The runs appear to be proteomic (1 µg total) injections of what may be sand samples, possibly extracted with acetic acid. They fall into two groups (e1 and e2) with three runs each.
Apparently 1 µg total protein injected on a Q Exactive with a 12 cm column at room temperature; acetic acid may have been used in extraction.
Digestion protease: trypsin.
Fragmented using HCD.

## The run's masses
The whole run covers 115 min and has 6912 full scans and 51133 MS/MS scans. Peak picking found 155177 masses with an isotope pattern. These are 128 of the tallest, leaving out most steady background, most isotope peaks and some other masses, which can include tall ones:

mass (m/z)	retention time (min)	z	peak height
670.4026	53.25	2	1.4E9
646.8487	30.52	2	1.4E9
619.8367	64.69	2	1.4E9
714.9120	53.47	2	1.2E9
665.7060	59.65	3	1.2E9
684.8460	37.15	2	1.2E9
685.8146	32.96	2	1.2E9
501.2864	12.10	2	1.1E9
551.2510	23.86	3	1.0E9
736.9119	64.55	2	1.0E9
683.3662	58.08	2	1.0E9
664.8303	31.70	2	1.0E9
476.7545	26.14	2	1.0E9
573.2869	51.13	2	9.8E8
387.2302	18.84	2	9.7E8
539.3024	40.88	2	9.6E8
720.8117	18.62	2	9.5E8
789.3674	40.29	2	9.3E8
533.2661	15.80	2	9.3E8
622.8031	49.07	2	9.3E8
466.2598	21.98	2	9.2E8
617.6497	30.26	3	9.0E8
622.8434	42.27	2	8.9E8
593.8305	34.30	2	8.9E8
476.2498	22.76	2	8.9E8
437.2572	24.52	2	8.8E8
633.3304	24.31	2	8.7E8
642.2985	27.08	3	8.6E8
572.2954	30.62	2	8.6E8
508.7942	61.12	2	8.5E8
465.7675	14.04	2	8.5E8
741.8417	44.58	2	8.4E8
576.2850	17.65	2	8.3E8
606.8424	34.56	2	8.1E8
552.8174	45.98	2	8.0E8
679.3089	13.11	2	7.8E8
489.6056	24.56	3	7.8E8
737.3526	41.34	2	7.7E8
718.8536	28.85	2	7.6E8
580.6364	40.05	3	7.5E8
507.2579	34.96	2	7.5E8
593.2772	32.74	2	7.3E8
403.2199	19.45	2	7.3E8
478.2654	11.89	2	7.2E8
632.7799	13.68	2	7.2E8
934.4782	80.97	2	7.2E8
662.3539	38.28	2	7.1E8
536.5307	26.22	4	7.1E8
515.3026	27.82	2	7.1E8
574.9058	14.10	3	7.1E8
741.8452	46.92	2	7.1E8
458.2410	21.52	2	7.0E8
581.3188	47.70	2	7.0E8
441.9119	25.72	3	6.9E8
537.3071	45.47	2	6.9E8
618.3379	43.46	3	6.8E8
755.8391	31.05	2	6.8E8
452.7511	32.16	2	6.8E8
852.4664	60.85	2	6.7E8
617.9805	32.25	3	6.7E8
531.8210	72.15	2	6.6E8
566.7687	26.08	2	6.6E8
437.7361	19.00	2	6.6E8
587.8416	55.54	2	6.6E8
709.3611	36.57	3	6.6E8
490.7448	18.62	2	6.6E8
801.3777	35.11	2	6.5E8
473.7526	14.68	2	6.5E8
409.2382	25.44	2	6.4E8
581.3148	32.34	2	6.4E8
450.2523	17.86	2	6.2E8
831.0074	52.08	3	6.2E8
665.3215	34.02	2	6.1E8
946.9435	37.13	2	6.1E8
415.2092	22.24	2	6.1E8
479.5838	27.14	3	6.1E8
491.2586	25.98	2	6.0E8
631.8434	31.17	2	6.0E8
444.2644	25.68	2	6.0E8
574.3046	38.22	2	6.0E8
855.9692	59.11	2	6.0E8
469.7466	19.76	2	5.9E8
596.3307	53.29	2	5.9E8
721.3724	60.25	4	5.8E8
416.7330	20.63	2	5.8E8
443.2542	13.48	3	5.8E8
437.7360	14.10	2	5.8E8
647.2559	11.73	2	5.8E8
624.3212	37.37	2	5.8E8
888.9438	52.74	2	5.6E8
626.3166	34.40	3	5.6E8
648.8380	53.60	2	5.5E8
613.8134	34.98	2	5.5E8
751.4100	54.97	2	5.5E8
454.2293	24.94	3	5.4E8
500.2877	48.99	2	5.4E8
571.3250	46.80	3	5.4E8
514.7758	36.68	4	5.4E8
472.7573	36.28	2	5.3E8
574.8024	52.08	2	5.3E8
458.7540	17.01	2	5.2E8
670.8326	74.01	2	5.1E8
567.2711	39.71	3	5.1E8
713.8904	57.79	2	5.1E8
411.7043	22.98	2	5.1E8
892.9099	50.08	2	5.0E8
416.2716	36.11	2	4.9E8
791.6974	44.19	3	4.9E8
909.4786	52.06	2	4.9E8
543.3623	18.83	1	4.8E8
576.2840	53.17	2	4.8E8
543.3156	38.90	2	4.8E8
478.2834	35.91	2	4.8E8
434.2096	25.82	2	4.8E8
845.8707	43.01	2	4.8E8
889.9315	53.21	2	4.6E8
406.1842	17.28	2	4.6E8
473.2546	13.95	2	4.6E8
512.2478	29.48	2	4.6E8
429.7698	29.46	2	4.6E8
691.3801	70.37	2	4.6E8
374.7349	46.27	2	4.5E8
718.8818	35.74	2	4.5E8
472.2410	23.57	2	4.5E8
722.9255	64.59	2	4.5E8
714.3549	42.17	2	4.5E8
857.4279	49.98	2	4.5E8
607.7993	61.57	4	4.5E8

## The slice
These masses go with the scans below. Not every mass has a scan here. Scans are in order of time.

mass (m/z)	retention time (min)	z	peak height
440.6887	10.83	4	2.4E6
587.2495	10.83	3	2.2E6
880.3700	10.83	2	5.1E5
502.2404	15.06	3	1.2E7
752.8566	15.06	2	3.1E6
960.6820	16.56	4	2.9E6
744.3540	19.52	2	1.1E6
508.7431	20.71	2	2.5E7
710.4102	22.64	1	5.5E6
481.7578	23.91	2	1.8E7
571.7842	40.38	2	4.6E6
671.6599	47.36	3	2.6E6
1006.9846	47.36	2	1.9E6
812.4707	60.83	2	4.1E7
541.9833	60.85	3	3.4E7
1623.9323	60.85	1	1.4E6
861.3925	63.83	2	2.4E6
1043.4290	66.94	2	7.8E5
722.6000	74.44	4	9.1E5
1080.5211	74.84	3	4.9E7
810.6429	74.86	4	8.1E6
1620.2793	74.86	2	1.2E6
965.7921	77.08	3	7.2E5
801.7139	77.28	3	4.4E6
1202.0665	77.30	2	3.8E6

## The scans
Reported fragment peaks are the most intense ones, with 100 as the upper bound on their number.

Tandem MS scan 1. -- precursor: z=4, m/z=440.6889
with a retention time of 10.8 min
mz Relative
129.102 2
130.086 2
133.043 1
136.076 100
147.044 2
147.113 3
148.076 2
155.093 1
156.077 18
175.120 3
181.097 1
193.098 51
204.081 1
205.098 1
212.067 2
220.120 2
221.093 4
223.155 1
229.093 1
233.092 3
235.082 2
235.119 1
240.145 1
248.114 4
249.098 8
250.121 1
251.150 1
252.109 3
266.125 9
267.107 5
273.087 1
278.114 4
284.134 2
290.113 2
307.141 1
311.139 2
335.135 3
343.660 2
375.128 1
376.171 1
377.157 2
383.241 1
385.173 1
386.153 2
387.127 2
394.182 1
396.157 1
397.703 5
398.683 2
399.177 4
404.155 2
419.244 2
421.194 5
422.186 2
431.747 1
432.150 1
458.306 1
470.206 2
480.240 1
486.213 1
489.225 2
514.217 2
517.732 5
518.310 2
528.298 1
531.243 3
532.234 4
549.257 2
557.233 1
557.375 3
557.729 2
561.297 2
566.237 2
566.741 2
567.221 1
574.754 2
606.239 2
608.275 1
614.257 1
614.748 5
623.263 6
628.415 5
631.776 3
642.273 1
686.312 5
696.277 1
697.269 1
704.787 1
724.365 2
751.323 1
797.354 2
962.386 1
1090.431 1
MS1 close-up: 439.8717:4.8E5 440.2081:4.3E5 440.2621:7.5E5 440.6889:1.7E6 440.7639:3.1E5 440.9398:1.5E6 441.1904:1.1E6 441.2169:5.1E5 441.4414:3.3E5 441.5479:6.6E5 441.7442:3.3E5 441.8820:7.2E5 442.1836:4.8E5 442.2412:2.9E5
Annotated peaks:
Imm-Y	136.076
y1	156.077
a2	193.098
b2	221.093
internal NN	229.093
a3	250.121
y2-H2O	266.125
y2-NH3	267.107
b3	278.114
y2	284.134
a4	307.141
b4	335.135
y5++	343.660
internal QHQ	394.182
y6-NH3++	399.177
y3	421.194
internal GYQH	486.213
y7++	489.225
y8++	517.732
y4-H2O	531.243
y4	549.257
y9-NH3++	566.237
y9-NH3++ isotope	566.741
y9++	574.754
y10-NH3++	623.263
y10++	631.776
y5	686.312
y11-NH3++	704.787
Likeliest peptide: GYGGYNNGYQHQHQH
Reliability: confident, 99%

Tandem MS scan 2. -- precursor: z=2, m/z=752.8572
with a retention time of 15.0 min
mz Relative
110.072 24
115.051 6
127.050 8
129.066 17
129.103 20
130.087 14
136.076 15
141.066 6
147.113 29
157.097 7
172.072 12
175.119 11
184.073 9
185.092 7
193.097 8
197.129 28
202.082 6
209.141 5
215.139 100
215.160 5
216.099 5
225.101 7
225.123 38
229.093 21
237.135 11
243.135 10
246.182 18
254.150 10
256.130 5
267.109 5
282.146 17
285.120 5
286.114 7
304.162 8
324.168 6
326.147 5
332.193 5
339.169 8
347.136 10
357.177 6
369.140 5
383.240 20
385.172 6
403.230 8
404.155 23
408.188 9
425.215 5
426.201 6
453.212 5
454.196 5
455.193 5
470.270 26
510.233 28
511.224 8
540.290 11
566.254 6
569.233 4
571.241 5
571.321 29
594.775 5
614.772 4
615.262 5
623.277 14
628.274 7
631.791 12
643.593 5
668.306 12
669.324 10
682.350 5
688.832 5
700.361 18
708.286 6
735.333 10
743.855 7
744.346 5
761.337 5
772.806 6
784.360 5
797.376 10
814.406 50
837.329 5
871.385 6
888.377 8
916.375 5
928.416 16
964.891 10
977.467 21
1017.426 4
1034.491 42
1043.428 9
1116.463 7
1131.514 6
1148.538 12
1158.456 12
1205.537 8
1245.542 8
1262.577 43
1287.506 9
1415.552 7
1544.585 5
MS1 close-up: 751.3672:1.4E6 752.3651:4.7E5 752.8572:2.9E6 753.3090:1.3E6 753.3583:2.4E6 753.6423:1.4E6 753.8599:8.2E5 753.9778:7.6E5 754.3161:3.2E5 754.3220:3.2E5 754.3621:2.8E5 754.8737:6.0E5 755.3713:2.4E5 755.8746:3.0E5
Annotated peaks:
Imm-H	110.072
internal GG	115.051
y1-H2O	129.103
y1-NH3	130.087
Imm-Y	136.076
y1	147.113
internal GN	172.072
internal HV-CO	209.141
a2	215.139
b2-H2O	225.123
internal GGN	229.093
internal HV	237.135
b2	243.135
y2	246.182
b3-H2O	282.146
internal GGNG	286.114
internal SHV	324.168
internal TSH	326.147
b4-H2O	339.169
b4	357.177
y3	383.240
internal TSHV	425.215
b5-H2O	453.212
b5-NH3	454.196
y4	470.270
b6-H2O	510.233
y10-NH3++	566.254
y5	571.321
y12-NH3++	623.277
y12++	631.791
y6-H2O	682.350
y6	700.361
p-H2O++	743.855
p-NH3++	744.346
y7-NH3	797.376
y7	814.406
b9-H2O	916.375
y8	977.467
b10-H2O	1017.426
y9	1034.491
y10-NH3	1131.514
y10	1148.538
y12-NH3	1245.542
y12	1262.577
Likeliest peptide: ELGGNGYNETSHVK
Reliability: confident, 99%

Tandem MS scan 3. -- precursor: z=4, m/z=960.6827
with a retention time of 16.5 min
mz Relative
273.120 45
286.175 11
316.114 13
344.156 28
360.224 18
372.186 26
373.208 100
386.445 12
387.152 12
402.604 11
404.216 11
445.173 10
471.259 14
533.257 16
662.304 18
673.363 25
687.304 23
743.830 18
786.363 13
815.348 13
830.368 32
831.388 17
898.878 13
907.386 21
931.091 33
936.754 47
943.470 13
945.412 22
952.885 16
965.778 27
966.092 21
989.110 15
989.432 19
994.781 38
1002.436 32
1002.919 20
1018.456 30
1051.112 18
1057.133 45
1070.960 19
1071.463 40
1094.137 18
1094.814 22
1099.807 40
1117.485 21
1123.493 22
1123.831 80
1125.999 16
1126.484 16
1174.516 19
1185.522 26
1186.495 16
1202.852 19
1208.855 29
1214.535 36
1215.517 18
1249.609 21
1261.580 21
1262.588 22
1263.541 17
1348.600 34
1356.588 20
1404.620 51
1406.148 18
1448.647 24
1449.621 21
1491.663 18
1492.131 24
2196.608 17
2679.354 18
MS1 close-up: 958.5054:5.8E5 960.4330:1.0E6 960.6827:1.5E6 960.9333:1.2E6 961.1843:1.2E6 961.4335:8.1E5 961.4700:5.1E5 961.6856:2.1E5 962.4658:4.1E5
Annotated peaks:
internal SGQ	273.120
b3	286.175
internal AED	316.114
internal SQQ	344.156
internal VSGQ	372.186
y3	373.208
internal AEDA	387.152
b5	471.259
b8	786.363
y15++	830.368
y7	831.388
y25+++	936.754
y8	945.412
y26+++	965.778
y27+++	994.781
y18++	1002.436
y28+++	1018.456
y19++	1070.960
y19++ isotope	1071.463
y30+++	1099.807
y31+++	1123.493
y31+++ isotope	1123.831
y20-H2O++	1125.999
y20-NH3++	1126.484
y10	1174.516
y11	1261.580
y11 isotope	1262.588
y12	1348.600
y25++	1404.620
y27++	1491.663
Likeliest peptide: VVSGQAEDASSPSQQVQHTQDSSHSSTQNENSQPEK picked at isotope +1
Reliability: fairly confident, 85%

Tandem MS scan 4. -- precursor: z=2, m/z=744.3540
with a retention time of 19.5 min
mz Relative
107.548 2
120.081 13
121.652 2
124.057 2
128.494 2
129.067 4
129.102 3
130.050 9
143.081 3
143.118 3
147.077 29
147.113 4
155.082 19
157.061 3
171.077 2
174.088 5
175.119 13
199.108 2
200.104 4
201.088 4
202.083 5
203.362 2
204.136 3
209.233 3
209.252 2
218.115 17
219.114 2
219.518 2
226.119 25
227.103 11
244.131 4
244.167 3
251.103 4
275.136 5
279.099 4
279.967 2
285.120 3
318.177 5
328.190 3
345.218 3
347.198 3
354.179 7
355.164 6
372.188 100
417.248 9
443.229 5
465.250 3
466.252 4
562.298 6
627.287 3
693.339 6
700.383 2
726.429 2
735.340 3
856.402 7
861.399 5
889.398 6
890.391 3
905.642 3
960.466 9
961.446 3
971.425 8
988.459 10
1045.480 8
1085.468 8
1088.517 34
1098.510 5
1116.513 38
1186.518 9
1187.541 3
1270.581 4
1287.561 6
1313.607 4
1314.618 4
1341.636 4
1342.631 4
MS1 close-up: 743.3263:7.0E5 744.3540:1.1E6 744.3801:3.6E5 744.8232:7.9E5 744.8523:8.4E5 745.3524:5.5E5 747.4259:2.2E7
Annotated peaks:
y1-H2O	129.067
y1-NH3	130.050
y1	147.077
internal PG	155.082
y2-H2O	200.104
y2-NH3	201.088
y2	218.115
internal GAP	226.119
y3	275.136
y4-H2O	354.179
y4-NH3	355.164
y4	372.188
y5	443.229
b13-NH3++	627.287
p-H2O++	735.340
b8	889.398
a9	960.466
b9-NH3	971.425
b9	988.459
b10	1045.480
a11	1088.517
b11-H2O	1098.510
b11	1116.513
b13	1270.581
b14	1341.636
b14 isotope	1342.631
Likeliest peptide: EREGMSQAVGAPGAQ
Reliability: confident, 99%

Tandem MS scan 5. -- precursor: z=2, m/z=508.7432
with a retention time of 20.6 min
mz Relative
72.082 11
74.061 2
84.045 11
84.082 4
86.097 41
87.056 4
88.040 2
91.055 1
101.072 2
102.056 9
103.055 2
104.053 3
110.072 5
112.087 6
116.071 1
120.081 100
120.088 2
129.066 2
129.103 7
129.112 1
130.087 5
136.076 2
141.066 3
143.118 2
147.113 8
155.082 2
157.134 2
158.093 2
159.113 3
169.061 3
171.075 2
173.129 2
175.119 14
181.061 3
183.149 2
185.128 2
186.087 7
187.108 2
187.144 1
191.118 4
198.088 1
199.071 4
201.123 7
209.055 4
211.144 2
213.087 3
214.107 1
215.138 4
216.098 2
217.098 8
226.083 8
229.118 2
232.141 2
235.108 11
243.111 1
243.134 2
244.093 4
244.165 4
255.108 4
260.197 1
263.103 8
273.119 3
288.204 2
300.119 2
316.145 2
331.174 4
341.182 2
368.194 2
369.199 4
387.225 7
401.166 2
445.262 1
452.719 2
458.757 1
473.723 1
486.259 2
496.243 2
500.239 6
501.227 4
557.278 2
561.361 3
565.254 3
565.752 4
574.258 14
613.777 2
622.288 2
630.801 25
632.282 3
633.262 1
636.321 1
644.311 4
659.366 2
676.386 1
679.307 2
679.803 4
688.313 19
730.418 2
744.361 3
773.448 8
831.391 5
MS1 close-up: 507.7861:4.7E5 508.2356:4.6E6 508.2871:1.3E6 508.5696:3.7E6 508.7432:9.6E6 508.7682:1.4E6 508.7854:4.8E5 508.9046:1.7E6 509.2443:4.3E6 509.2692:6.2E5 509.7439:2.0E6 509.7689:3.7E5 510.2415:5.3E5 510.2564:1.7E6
Annotated peaks:
Imm-L/I	86.097
Imm-N	87.056
Imm-M	104.053
Imm-H	110.072
Imm-R-NH3	112.087
Imm-R	129.112
a2	158.093
b2-NH3	169.061
y1	175.119
b2	186.087
y2	232.141
b3-H2O	255.108
b3	273.119
y5++	316.145
b4-H2O	368.194
y3	369.199
y4	500.239
y6	744.361
y7	831.391
Likeliest peptide: ANSLMMHGR
Reliability: fairly confident, 95%

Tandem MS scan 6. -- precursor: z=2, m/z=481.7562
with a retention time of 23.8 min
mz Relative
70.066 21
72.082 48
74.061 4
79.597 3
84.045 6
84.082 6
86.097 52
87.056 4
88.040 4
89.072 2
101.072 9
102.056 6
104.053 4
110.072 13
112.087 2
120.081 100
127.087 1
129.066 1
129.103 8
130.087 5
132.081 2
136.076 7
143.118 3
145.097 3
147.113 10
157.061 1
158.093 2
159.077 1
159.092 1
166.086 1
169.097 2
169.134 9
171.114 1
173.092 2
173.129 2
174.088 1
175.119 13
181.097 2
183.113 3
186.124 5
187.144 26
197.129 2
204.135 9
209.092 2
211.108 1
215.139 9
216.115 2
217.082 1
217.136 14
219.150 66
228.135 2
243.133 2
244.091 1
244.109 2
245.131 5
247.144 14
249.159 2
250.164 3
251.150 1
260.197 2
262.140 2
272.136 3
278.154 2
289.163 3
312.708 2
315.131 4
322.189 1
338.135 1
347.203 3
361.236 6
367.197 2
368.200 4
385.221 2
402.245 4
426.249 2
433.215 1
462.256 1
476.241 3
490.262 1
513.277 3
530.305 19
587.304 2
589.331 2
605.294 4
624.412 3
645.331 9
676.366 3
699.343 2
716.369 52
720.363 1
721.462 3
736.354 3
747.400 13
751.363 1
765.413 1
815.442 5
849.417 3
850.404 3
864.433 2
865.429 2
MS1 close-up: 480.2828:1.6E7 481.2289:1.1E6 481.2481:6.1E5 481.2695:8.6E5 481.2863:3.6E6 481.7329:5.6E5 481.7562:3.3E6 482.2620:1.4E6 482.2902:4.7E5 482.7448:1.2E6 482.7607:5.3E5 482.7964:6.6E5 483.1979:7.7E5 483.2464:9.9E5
Annotated peaks:
Imm-V	72.082
Imm-Q-NH3	84.045
Imm-L/I	86.097
Imm-N	87.056
Imm-D	88.040
Imm-Q	101.072
Imm-R-NH3	112.087
Imm-F	120.081
internal VA-CO	143.118
y1-NH3	158.093
internal VA	171.114
y1	175.119
a2	219.150
internal LN	228.135
internal DQ	244.091
b2	247.144
y2-NH3	272.136
y2	289.163
internal ADQ	315.131
y3-NH3	385.221
y3	402.245
b4	433.215
y4-NH3	513.277
y4	530.305
y5	645.331
y6-NH3	699.343
y6	716.369
y7	815.442
Likeliest peptide: FVADQLNR
Reliability: confident, 99%

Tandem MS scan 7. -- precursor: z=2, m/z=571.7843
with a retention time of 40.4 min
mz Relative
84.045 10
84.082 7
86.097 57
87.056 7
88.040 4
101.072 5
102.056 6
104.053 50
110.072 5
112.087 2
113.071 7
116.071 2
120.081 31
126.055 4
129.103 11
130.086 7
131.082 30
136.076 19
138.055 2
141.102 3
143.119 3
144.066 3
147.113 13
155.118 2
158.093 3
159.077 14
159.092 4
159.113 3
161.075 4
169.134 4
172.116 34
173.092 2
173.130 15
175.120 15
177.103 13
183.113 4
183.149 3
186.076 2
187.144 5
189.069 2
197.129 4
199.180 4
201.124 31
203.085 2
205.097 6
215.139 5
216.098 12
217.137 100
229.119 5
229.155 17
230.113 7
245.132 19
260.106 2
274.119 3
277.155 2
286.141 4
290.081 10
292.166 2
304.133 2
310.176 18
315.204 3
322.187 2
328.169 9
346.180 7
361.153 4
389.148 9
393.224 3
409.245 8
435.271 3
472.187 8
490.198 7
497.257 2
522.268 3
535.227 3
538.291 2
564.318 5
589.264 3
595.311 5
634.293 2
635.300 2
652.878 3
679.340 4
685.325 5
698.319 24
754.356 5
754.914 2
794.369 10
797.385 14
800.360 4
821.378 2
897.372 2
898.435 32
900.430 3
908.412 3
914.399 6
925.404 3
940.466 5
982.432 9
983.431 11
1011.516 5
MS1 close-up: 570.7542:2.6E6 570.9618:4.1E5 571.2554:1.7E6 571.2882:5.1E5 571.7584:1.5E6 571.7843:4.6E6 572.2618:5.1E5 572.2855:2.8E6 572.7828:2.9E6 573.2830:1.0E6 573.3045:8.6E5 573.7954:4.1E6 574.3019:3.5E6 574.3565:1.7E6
Annotated peaks:
Imm-E-H2O	84.045
Imm-K-NH3	84.082
Imm-L/I	86.097
Imm-E	102.056
Imm-M	104.053
y1-H2O	129.103
y1-NH3	130.086
Imm-Y	136.076
y1	147.113
internal TV-CO	173.130
internal TV-H2O	183.113
internal LT-CO	187.144
internal LT-H2O	197.129
internal TV	201.124
internal VC	203.085
internal LT	215.139
a2	217.137
internal EV	229.119
b2	245.132
internal VCG	260.106
internal GEV	286.141
internal CGE	290.081
y2-H2O	292.166
internal TVC	304.133
y2	310.176
b3-H2O	328.169
b3	346.180
internal TVCG	361.153
internal VCGE	389.148
y3	409.245
y9-H2O++	497.257
y4	538.291
y5	595.311
y6	698.319
y7	797.385
y8	898.435
y9	1011.516
Likeliest peptide: MLTVCGEVYK
Reliability: confident, 99%

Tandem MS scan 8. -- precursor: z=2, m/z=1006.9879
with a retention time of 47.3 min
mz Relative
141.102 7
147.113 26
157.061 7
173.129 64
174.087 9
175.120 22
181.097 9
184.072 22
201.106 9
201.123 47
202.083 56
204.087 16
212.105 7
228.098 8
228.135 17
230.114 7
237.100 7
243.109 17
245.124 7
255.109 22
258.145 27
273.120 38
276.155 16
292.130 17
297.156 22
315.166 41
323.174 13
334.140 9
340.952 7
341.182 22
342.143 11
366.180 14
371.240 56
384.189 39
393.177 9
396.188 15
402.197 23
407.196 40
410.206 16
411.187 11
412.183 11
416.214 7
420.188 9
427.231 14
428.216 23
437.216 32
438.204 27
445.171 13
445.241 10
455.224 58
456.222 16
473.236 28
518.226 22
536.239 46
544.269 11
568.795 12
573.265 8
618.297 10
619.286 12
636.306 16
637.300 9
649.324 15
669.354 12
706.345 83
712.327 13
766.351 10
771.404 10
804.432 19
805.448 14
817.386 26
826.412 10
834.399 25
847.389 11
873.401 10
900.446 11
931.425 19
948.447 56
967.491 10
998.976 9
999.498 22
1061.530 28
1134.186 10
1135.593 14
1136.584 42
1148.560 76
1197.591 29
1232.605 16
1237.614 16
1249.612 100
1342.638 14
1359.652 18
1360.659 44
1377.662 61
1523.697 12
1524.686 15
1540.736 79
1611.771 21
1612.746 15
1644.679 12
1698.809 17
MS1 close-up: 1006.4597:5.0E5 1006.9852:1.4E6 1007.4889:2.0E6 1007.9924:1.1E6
Annotated peaks:
y1	147.113
a2	173.129
internal NS-CO	174.087
internal NS-H2O	184.072
b2	201.123
internal NS	202.083
internal QT-H2O	212.105
internal LN	228.135
internal QT	230.114
internal NQ	243.109
internal NSA-H2O	255.109
y2-H2O	258.145
internal NSA	273.120
y2	276.155
internal YQ	292.130
b3-H2O	297.156
b3	315.166
b4-H2O	384.189
internal YQT	393.177
b4	402.197
y3	407.196
internal TSLN	416.214
internal QGLE	428.216
a5	445.241
b5-H2O	455.224
b5	473.236
y4-H2O	518.226
y4	536.239
b6	636.306
y5	649.324
y6	706.345
y7-NH3	817.386
y7	834.399
b8-H2O	847.389
y8-NH3	931.425
y8	948.447
y9	1061.530
y10	1148.560
y11	1249.612
y12-H2O	1359.652
y12	1377.662
y13-NH3	1523.697
y13	1540.736
y14	1611.771
y15	1698.809
Likeliest peptide: SLNSAYQTSLNQGLEMEK
Reliability: confident, 99%
Probably mixed in: AFDDDDVTHVEGEVDPVR (2+), giving y1 175.120, b3 334.140, y3 371.240, y7 771.404, y8 900.446, y11 1237.614

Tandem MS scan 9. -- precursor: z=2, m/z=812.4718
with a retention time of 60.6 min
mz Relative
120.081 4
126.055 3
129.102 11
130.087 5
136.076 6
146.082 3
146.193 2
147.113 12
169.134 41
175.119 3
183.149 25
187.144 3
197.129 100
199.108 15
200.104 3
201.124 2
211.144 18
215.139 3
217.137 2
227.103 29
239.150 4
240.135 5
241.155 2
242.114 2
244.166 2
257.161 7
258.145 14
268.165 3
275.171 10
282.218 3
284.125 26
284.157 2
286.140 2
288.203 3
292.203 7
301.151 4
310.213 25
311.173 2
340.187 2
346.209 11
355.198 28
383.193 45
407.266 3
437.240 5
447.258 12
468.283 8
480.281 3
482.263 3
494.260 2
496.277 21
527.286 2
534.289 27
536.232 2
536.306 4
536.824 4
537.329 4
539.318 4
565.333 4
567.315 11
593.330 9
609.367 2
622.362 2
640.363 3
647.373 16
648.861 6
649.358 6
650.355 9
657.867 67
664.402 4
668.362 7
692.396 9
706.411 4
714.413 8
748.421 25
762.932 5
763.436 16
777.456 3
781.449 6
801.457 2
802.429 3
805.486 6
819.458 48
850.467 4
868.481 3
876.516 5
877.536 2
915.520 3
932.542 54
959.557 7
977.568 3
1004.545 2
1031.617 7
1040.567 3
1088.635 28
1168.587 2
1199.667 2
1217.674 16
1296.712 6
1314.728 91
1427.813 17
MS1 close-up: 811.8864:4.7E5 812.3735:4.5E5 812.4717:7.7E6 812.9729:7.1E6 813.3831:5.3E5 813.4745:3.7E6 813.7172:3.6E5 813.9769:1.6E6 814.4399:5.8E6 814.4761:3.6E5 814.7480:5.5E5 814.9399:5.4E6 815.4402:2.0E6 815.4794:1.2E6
Annotated peaks:
y1-H2O	129.102
y1-NH3	130.087
y1	147.113
a2	169.134
internal PL-CO	183.149
internal TI-CO	187.144
b2	197.129
internal PE-CO	199.108
internal AQ	200.104
internal IS	201.124
internal PL	211.144
internal TI	215.139
internal PE	227.103
y2-H2O	257.161
y2-NH3	258.145
y2	275.171
a3	282.218
internal PEG	284.125
internal EGV	286.140
b3-H2O	292.203
internal TAQ	301.151
b3	310.213
internal LPE	340.187
y3	346.209
internal PEGV	383.193
b4	407.266
internal PLPE	437.240
y4	447.258
internal PLPEG	494.260
internal PEGVI	496.277
y5	534.289
b5	536.306
a6	565.333
internal PEGVIA	567.315
b6	593.330
y6	647.373
y13-H2O++	648.861
y13-NH3++	649.358
y13++	657.867
a7	664.402
b7	692.396
y14++	714.413
y7	748.421
y15++	762.932
y8-NH3	802.429
b8	805.486
y8	819.458
b9	876.516
y9-NH3	915.520
y9	932.542
b10-H2O	959.557
b10	977.568
y10	1031.617
y11	1088.635
y12-H2O	1199.667
y12	1217.674
y13-H2O	1296.712
y13	1314.728
y14	1427.813
Likeliest peptide: VPLPEGVIATISTAQK
Reliability: confident, 99%

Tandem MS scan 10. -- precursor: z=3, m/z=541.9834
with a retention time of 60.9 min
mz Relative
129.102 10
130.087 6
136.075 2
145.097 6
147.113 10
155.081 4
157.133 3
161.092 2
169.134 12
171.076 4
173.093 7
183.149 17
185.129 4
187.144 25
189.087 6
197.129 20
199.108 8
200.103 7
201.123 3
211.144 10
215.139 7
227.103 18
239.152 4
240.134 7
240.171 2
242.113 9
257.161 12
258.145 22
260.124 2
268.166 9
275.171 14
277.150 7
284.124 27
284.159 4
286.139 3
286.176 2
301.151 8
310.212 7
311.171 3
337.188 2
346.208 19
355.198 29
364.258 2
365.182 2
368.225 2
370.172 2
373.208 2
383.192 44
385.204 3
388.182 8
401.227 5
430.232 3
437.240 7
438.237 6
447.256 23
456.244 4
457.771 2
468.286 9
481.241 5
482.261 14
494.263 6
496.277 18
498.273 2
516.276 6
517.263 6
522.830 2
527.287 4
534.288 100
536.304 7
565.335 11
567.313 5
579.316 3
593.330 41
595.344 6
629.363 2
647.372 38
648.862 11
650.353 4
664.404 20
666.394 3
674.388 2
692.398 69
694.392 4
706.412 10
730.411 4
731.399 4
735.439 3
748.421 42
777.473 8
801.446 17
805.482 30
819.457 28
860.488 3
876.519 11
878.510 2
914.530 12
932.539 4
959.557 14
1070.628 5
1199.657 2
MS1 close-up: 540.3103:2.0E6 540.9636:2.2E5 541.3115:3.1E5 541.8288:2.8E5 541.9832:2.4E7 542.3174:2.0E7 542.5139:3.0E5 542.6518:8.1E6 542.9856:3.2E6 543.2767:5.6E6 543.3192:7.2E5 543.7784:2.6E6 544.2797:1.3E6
The same neutral mass as scan 9, at another charge and at about the same time. Recurring here: that scan's y2, y3, y4, y5, y6, y7, y8 and y9.
Annotated peaks:
y1-H2O	129.102
y1-NH3	130.087
internal AT-CO	145.097
y1	147.113
internal AT-H2O	155.081
internal IA-CO	157.133
internal ST-CO	161.092
a2	169.134
internal ST-H2O	171.076
internal AT	173.093
internal PL-CO	183.149
internal IA	185.129
internal TI-CO	187.144
internal ST	189.087
b2	197.129
internal PE-CO	199.108
internal AQ	200.103
internal IS	201.123
internal PL	211.144
internal TI	215.139
internal PE	227.103
internal STA-H2O	242.113
y2-H2O	257.161
y2-NH3	258.145
internal STA	260.124
internal IAT-H2O	268.166
y2	275.171
internal PEG	284.124
internal EGV	286.139
internal IAT	286.176
internal TAQ	301.151
b3	310.212
y3	346.208
internal ATIS	373.208
internal PEGV	383.192
internal STAQ	388.182
y8-H2O++	401.227
y4-NH3	430.232
internal PLPE	437.240
y4	447.256
y9-H2O++	457.771
internal PLPEG	494.263
internal PEGVI	496.277
y5-H2O	516.276
y5-NH3	517.263
y5	534.288
b5	536.304
a6	565.335
internal PEGVIA	567.313
b6	593.330
y6-H2O	629.363
y6	647.372
y13-H2O++	648.862
a7	664.404
b7-H2O	674.388
b7	692.398
y7-H2O	730.411
y7-NH3	731.399
y7	748.421
y8-H2O	801.446
b8	805.482
y8	819.457
b9	876.519
y9-H2O	914.530
y9	932.539
b10-H2O	959.557
y11-H2O	1070.628
y12-H2O	1199.657
Likeliest peptide: VPLPEGVIATISTAQK
Reliability: confident, 99%

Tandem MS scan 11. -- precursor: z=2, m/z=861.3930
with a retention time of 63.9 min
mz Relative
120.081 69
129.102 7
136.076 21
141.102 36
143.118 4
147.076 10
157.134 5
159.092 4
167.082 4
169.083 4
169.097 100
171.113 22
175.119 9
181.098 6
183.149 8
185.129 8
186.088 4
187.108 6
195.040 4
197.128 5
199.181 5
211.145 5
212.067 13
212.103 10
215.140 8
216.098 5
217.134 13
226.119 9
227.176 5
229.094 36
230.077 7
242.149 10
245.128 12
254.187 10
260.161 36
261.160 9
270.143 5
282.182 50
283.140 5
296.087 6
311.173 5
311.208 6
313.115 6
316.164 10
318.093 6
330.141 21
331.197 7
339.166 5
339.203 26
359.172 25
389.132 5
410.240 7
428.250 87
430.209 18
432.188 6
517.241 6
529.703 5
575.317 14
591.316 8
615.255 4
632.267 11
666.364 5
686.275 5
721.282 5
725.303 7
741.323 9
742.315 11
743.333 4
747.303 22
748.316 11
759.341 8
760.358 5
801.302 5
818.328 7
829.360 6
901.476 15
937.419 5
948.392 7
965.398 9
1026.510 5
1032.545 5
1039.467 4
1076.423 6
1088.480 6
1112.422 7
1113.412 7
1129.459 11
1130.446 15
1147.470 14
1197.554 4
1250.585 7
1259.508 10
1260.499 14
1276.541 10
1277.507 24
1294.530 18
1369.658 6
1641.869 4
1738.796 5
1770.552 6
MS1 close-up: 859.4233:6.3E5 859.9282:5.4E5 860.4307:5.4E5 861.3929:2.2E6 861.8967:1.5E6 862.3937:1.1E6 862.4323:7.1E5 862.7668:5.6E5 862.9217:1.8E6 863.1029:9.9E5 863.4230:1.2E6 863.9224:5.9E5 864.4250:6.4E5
Annotated peaks:
Imm-F	120.081
y2	147.076
b2-NH3	212.067
b2	229.094
y3-H2O	242.149
y3	260.161
internal PAL	282.182
b3-NH3	313.115
internal AFP	316.164
internal SDD	318.093
b3	330.141
y4	331.197
internal PALG	339.203
internal PFN	359.172
internal ASDD	389.132
y5	428.250
internal PFNA	430.209
internal PFNAS	517.241
y6	575.317
internal PFNASD	632.267
b7-H2O	741.323
b7-NH3	742.315
b7	759.341
b8-NH3	829.360
b10	1076.423
b11-H2O	1129.459
b11-NH3	1130.446
b11	1147.470
b12-H2O	1276.541
b12-NH3	1277.507
b12	1294.530
Likeliest peptide: NNTPFNASDDAFPALGA
Reliability: confident, 99%

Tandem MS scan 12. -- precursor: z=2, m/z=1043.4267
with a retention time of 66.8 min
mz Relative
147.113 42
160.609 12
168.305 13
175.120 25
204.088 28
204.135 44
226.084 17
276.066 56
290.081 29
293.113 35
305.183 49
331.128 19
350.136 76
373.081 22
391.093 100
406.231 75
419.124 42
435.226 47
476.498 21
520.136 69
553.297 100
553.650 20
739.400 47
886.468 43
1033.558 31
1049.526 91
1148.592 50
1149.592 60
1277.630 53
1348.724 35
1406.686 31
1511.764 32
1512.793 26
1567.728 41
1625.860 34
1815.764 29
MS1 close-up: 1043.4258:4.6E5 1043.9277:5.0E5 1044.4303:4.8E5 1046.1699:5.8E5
Annotated peaks:
y1	147.113
y2	204.135
b2	276.066
internal EC[+57.0215]	290.081
y3	305.183
b3-H2O	373.081
b3	391.093
y4	406.231
internal EC[+57.0215]E	419.124
y8-NH3++	435.226
b4	520.136
y5	553.297
y7	739.400
y8	886.468
y9	1049.526
y10	1148.592
y10 isotope	1149.592
y12	1406.686
Likeliest peptide: C[+57.0215]DDEC[+57.0215]EEVYFSVFTTGK
Reliability: confident, 99%

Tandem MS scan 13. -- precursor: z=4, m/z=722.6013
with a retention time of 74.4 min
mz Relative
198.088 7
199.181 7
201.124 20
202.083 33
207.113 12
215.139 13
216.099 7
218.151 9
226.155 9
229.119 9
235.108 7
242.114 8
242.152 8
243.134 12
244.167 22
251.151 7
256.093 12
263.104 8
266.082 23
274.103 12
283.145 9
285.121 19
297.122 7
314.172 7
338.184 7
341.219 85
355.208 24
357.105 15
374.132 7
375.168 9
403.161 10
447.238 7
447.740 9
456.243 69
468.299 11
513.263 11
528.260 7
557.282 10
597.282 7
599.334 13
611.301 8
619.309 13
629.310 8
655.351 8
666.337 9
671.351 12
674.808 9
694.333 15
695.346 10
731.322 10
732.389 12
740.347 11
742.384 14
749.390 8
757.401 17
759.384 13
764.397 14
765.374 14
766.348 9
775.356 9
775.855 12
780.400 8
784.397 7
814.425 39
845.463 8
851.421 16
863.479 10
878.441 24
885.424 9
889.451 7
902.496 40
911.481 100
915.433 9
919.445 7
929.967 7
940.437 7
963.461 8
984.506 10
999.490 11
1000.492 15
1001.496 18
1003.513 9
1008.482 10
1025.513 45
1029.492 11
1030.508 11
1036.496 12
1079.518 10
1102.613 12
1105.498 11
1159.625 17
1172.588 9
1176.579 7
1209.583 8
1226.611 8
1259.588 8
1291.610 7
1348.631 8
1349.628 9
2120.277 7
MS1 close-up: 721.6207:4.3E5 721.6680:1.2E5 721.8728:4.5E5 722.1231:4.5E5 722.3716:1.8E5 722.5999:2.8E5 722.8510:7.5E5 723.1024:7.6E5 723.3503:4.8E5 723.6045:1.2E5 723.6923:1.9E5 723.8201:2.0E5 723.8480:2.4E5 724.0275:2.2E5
Annotated peaks:
internal GSA-H2O	198.088
y2-NH3	201.124
b2	202.083
internal GSA	216.099
y2	218.151
internal PGS	242.114
internal AIE	314.172
y3-NH3	338.184
y3	355.208
b4-NH3	357.105
b4	374.132
y9-H2O++	447.238
y9++	456.243
y4	468.299
y10++	513.263
y5	599.334
b14-NH3++	731.322
y7	757.401
b15-H2O++	766.348
b15++	775.356
b15++ isotope	775.855
y8	814.425
y9	911.481
y10-NH3	1008.482
y10	1025.513
y11-NH3	1079.518
Likeliest peptide: SNGDFDTALTHFTAAIEANPGSAMLHAK
Reliability: fairly confident, 90%

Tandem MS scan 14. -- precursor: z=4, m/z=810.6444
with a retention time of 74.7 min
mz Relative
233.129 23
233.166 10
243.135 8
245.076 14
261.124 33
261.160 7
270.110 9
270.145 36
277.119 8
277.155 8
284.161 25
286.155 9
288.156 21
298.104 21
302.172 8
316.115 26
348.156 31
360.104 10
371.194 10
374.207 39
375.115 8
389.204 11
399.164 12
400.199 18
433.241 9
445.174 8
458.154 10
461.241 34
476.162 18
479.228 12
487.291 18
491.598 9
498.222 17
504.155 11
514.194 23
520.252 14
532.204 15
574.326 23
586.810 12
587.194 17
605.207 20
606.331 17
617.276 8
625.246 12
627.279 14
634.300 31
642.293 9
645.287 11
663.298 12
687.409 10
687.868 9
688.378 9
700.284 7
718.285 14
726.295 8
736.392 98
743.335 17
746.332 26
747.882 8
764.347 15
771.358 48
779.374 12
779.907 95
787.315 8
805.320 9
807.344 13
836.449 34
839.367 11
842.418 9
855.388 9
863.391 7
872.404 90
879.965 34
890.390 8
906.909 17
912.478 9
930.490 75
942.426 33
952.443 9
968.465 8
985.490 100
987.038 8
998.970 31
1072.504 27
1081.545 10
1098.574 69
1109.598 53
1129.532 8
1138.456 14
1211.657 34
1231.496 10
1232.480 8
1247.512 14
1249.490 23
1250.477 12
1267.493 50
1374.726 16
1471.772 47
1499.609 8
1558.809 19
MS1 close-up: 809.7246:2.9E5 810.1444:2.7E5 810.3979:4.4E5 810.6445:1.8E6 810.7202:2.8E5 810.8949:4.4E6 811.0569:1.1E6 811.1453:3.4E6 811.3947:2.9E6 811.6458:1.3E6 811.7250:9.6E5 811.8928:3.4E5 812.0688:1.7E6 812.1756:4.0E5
Annotated peaks:
internal PY-CO	233.129
internal EI	243.135
internal DE	245.076
internal PY	261.124
internal SIS-H2O	270.145
internal EF	277.119
internal YL	277.155
internal SLT-H2O	284.161
internal SIS	288.156
b3-H2O	298.104
internal SLT	302.172
b3	316.115
internal SPY	348.156
internal DDE	360.104
internal PYL	374.207
internal GSDD	375.115
internal TSIS	389.204
b4-H2O	445.174
internal ISPY	461.241
internal PYLI	487.291
y4	520.252
b5-H2O	532.204
y10++	606.331
y5-NH3	617.276
y5	634.300
b6-H2O	645.287
b6	663.298
y11++	687.868
y12++	736.392
b7-H2O	746.332
b7	764.347
y6	771.358
y13++	779.907
y14++	836.449
y7	872.404
y15++	879.965
b9-H2O	890.390
y16++	930.490
y8-NH3	968.465
y8	985.490
y17++	987.038
y9-NH3	1081.545
y9	1098.574
b11	1138.456
y10	1211.657
b12-H2O	1249.490
b12	1267.493
y11	1374.726
y12	1471.772
y13	1558.809
Likeliest peptide: EGEFSLTGSDDEITSISPYLIITHNC[+57.0215]NVK
Reliability: confident, 99%

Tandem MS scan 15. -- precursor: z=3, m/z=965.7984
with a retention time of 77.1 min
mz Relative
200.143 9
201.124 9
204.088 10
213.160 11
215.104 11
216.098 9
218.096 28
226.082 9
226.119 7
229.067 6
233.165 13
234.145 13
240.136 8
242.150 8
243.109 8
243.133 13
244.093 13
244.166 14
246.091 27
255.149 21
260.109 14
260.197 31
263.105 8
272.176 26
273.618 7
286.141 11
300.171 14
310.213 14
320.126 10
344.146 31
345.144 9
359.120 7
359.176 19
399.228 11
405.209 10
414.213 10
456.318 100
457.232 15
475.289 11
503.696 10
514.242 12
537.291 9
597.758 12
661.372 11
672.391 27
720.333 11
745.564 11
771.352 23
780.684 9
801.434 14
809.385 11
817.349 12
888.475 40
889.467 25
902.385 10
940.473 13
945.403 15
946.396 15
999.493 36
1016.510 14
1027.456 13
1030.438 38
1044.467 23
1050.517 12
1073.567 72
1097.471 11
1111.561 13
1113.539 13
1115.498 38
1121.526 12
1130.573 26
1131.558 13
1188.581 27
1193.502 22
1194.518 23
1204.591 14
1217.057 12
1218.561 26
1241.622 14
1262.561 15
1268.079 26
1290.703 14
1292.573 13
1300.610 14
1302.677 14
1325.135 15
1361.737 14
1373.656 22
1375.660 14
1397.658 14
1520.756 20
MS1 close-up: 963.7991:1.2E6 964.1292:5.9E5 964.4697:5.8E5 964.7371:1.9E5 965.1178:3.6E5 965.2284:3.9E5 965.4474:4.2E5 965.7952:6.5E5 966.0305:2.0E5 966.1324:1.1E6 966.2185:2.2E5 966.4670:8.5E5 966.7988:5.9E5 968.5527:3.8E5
Annotated peaks:
internal TGG	216.098
internal GGE-H2O	226.082
internal GGE	244.093
y2	260.197
a2	272.176
internal DVA	286.141
b2	300.171
internal PVL	310.213
internal QSE	345.144
internal GGED	359.120
y4	456.318
y6	672.391
y7	801.434
y8	888.475
b9	945.403
y9-NH3	999.493
y9	1016.510
b10	1044.467
b11-H2O	1097.471
y10-NH3	1113.539
b11	1115.498
y10	1130.573
y11-NH3	1241.622
b12	1262.561
y12	1373.656
b13	1375.660
Likeliest peptide: WLATGGEDDVAFLFDQNQSESEPVLK
Reliability: confident, 99%

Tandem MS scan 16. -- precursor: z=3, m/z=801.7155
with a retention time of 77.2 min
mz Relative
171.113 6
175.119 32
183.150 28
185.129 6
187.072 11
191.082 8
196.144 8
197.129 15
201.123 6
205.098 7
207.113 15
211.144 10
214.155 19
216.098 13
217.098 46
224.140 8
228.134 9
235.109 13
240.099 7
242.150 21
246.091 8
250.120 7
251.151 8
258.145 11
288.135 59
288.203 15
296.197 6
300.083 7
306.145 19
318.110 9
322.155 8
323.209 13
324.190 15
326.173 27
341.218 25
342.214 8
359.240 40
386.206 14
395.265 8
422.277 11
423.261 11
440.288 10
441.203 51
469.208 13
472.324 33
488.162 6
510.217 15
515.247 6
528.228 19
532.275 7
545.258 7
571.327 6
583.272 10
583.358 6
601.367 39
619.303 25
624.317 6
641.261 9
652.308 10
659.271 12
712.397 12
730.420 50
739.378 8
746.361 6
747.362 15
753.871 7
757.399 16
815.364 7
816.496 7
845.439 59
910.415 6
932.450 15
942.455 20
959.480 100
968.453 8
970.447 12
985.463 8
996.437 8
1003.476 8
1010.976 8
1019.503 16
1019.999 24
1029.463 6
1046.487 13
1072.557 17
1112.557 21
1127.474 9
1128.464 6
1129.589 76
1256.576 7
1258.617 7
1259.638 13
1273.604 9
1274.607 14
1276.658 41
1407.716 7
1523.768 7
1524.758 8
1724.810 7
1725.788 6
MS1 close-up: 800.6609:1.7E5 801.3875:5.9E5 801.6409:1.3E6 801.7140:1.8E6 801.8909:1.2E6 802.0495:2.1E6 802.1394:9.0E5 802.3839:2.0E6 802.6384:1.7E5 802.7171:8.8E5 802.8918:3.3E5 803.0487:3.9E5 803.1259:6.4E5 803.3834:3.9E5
Annotated peaks:
internal GL	171.113
y1	175.119
internal PI-CO	183.150
internal IA	185.129
internal FG	205.098
a2	207.113
internal PI	211.144
b2-H2O	217.098
internal LN	228.134
b2	235.109
b3-H2O	288.135
y2	288.203
b3	306.145
internal PID	326.173
y3-NH3	342.214
y3	359.240
b4	469.208
y4	472.324
internal NDEE	488.162
internal PIDDS	528.228
y5-H2O	583.358
y5	601.367
internal PIDDSM	659.271
y6-H2O	712.397
y6	730.420
y7	845.439
y8-NH3	942.455
y8	959.480
b9	996.437
y9	1072.557
y10-NH3	1112.557
b10	1127.474
y10	1129.589
y11-NH3	1259.638
y11	1276.658
Likeliest peptide: FSAYPIDDSMFGLNDEEIALR
Reliability: confident, 99%

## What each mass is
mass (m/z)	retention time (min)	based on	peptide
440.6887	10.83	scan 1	GYGGYNNGYQHQHQH
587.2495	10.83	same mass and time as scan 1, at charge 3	GYGGYNNGYQHQHQH
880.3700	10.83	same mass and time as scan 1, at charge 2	GYGGYNNGYQHQHQH
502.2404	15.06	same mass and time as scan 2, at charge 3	ELGGNGYNETSHVK
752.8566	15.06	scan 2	ELGGNGYNETSHVK
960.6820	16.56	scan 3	VVSGQAEDASSPSQQVQHTQDSSHSSTQNENSQPEK picked at isotope +1
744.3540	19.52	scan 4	EREGMSQAVGAPGAQ
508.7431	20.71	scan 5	ANSLMMHGR
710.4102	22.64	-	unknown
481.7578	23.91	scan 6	FVADQLNR
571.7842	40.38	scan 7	MLTVCGEVYK
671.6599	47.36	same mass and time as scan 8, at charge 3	SLNSAYQTSLNQGLEMEK
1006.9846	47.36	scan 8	SLNSAYQTSLNQGLEMEK
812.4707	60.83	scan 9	VPLPEGVIATISTAQK
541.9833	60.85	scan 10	VPLPEGVIATISTAQK
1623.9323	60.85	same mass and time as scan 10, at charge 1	VPLPEGVIATISTAQK
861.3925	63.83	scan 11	NNTPFNASDDAFPALGA
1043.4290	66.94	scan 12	C[+57.0215]DDEC[+57.0215]EEVYFSVFTTGK
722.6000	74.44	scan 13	SNGDFDTALTHFTAAIEANPGSAMLHAK
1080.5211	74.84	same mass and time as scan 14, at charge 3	EGEFSLTGSDDEITSISPYLIITHNC[+57.0215]NVK
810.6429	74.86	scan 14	EGEFSLTGSDDEITSISPYLIITHNC[+57.0215]NVK
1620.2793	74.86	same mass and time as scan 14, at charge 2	EGEFSLTGSDDEITSISPYLIITHNC[+57.0215]NVK
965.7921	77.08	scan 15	WLATGGEDDVAFLFDQNQSESEPVLK
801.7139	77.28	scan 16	FSAYPIDDSMFGLNDEEIALR
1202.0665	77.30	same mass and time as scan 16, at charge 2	FSAYPIDDSMFGLNDEEIALR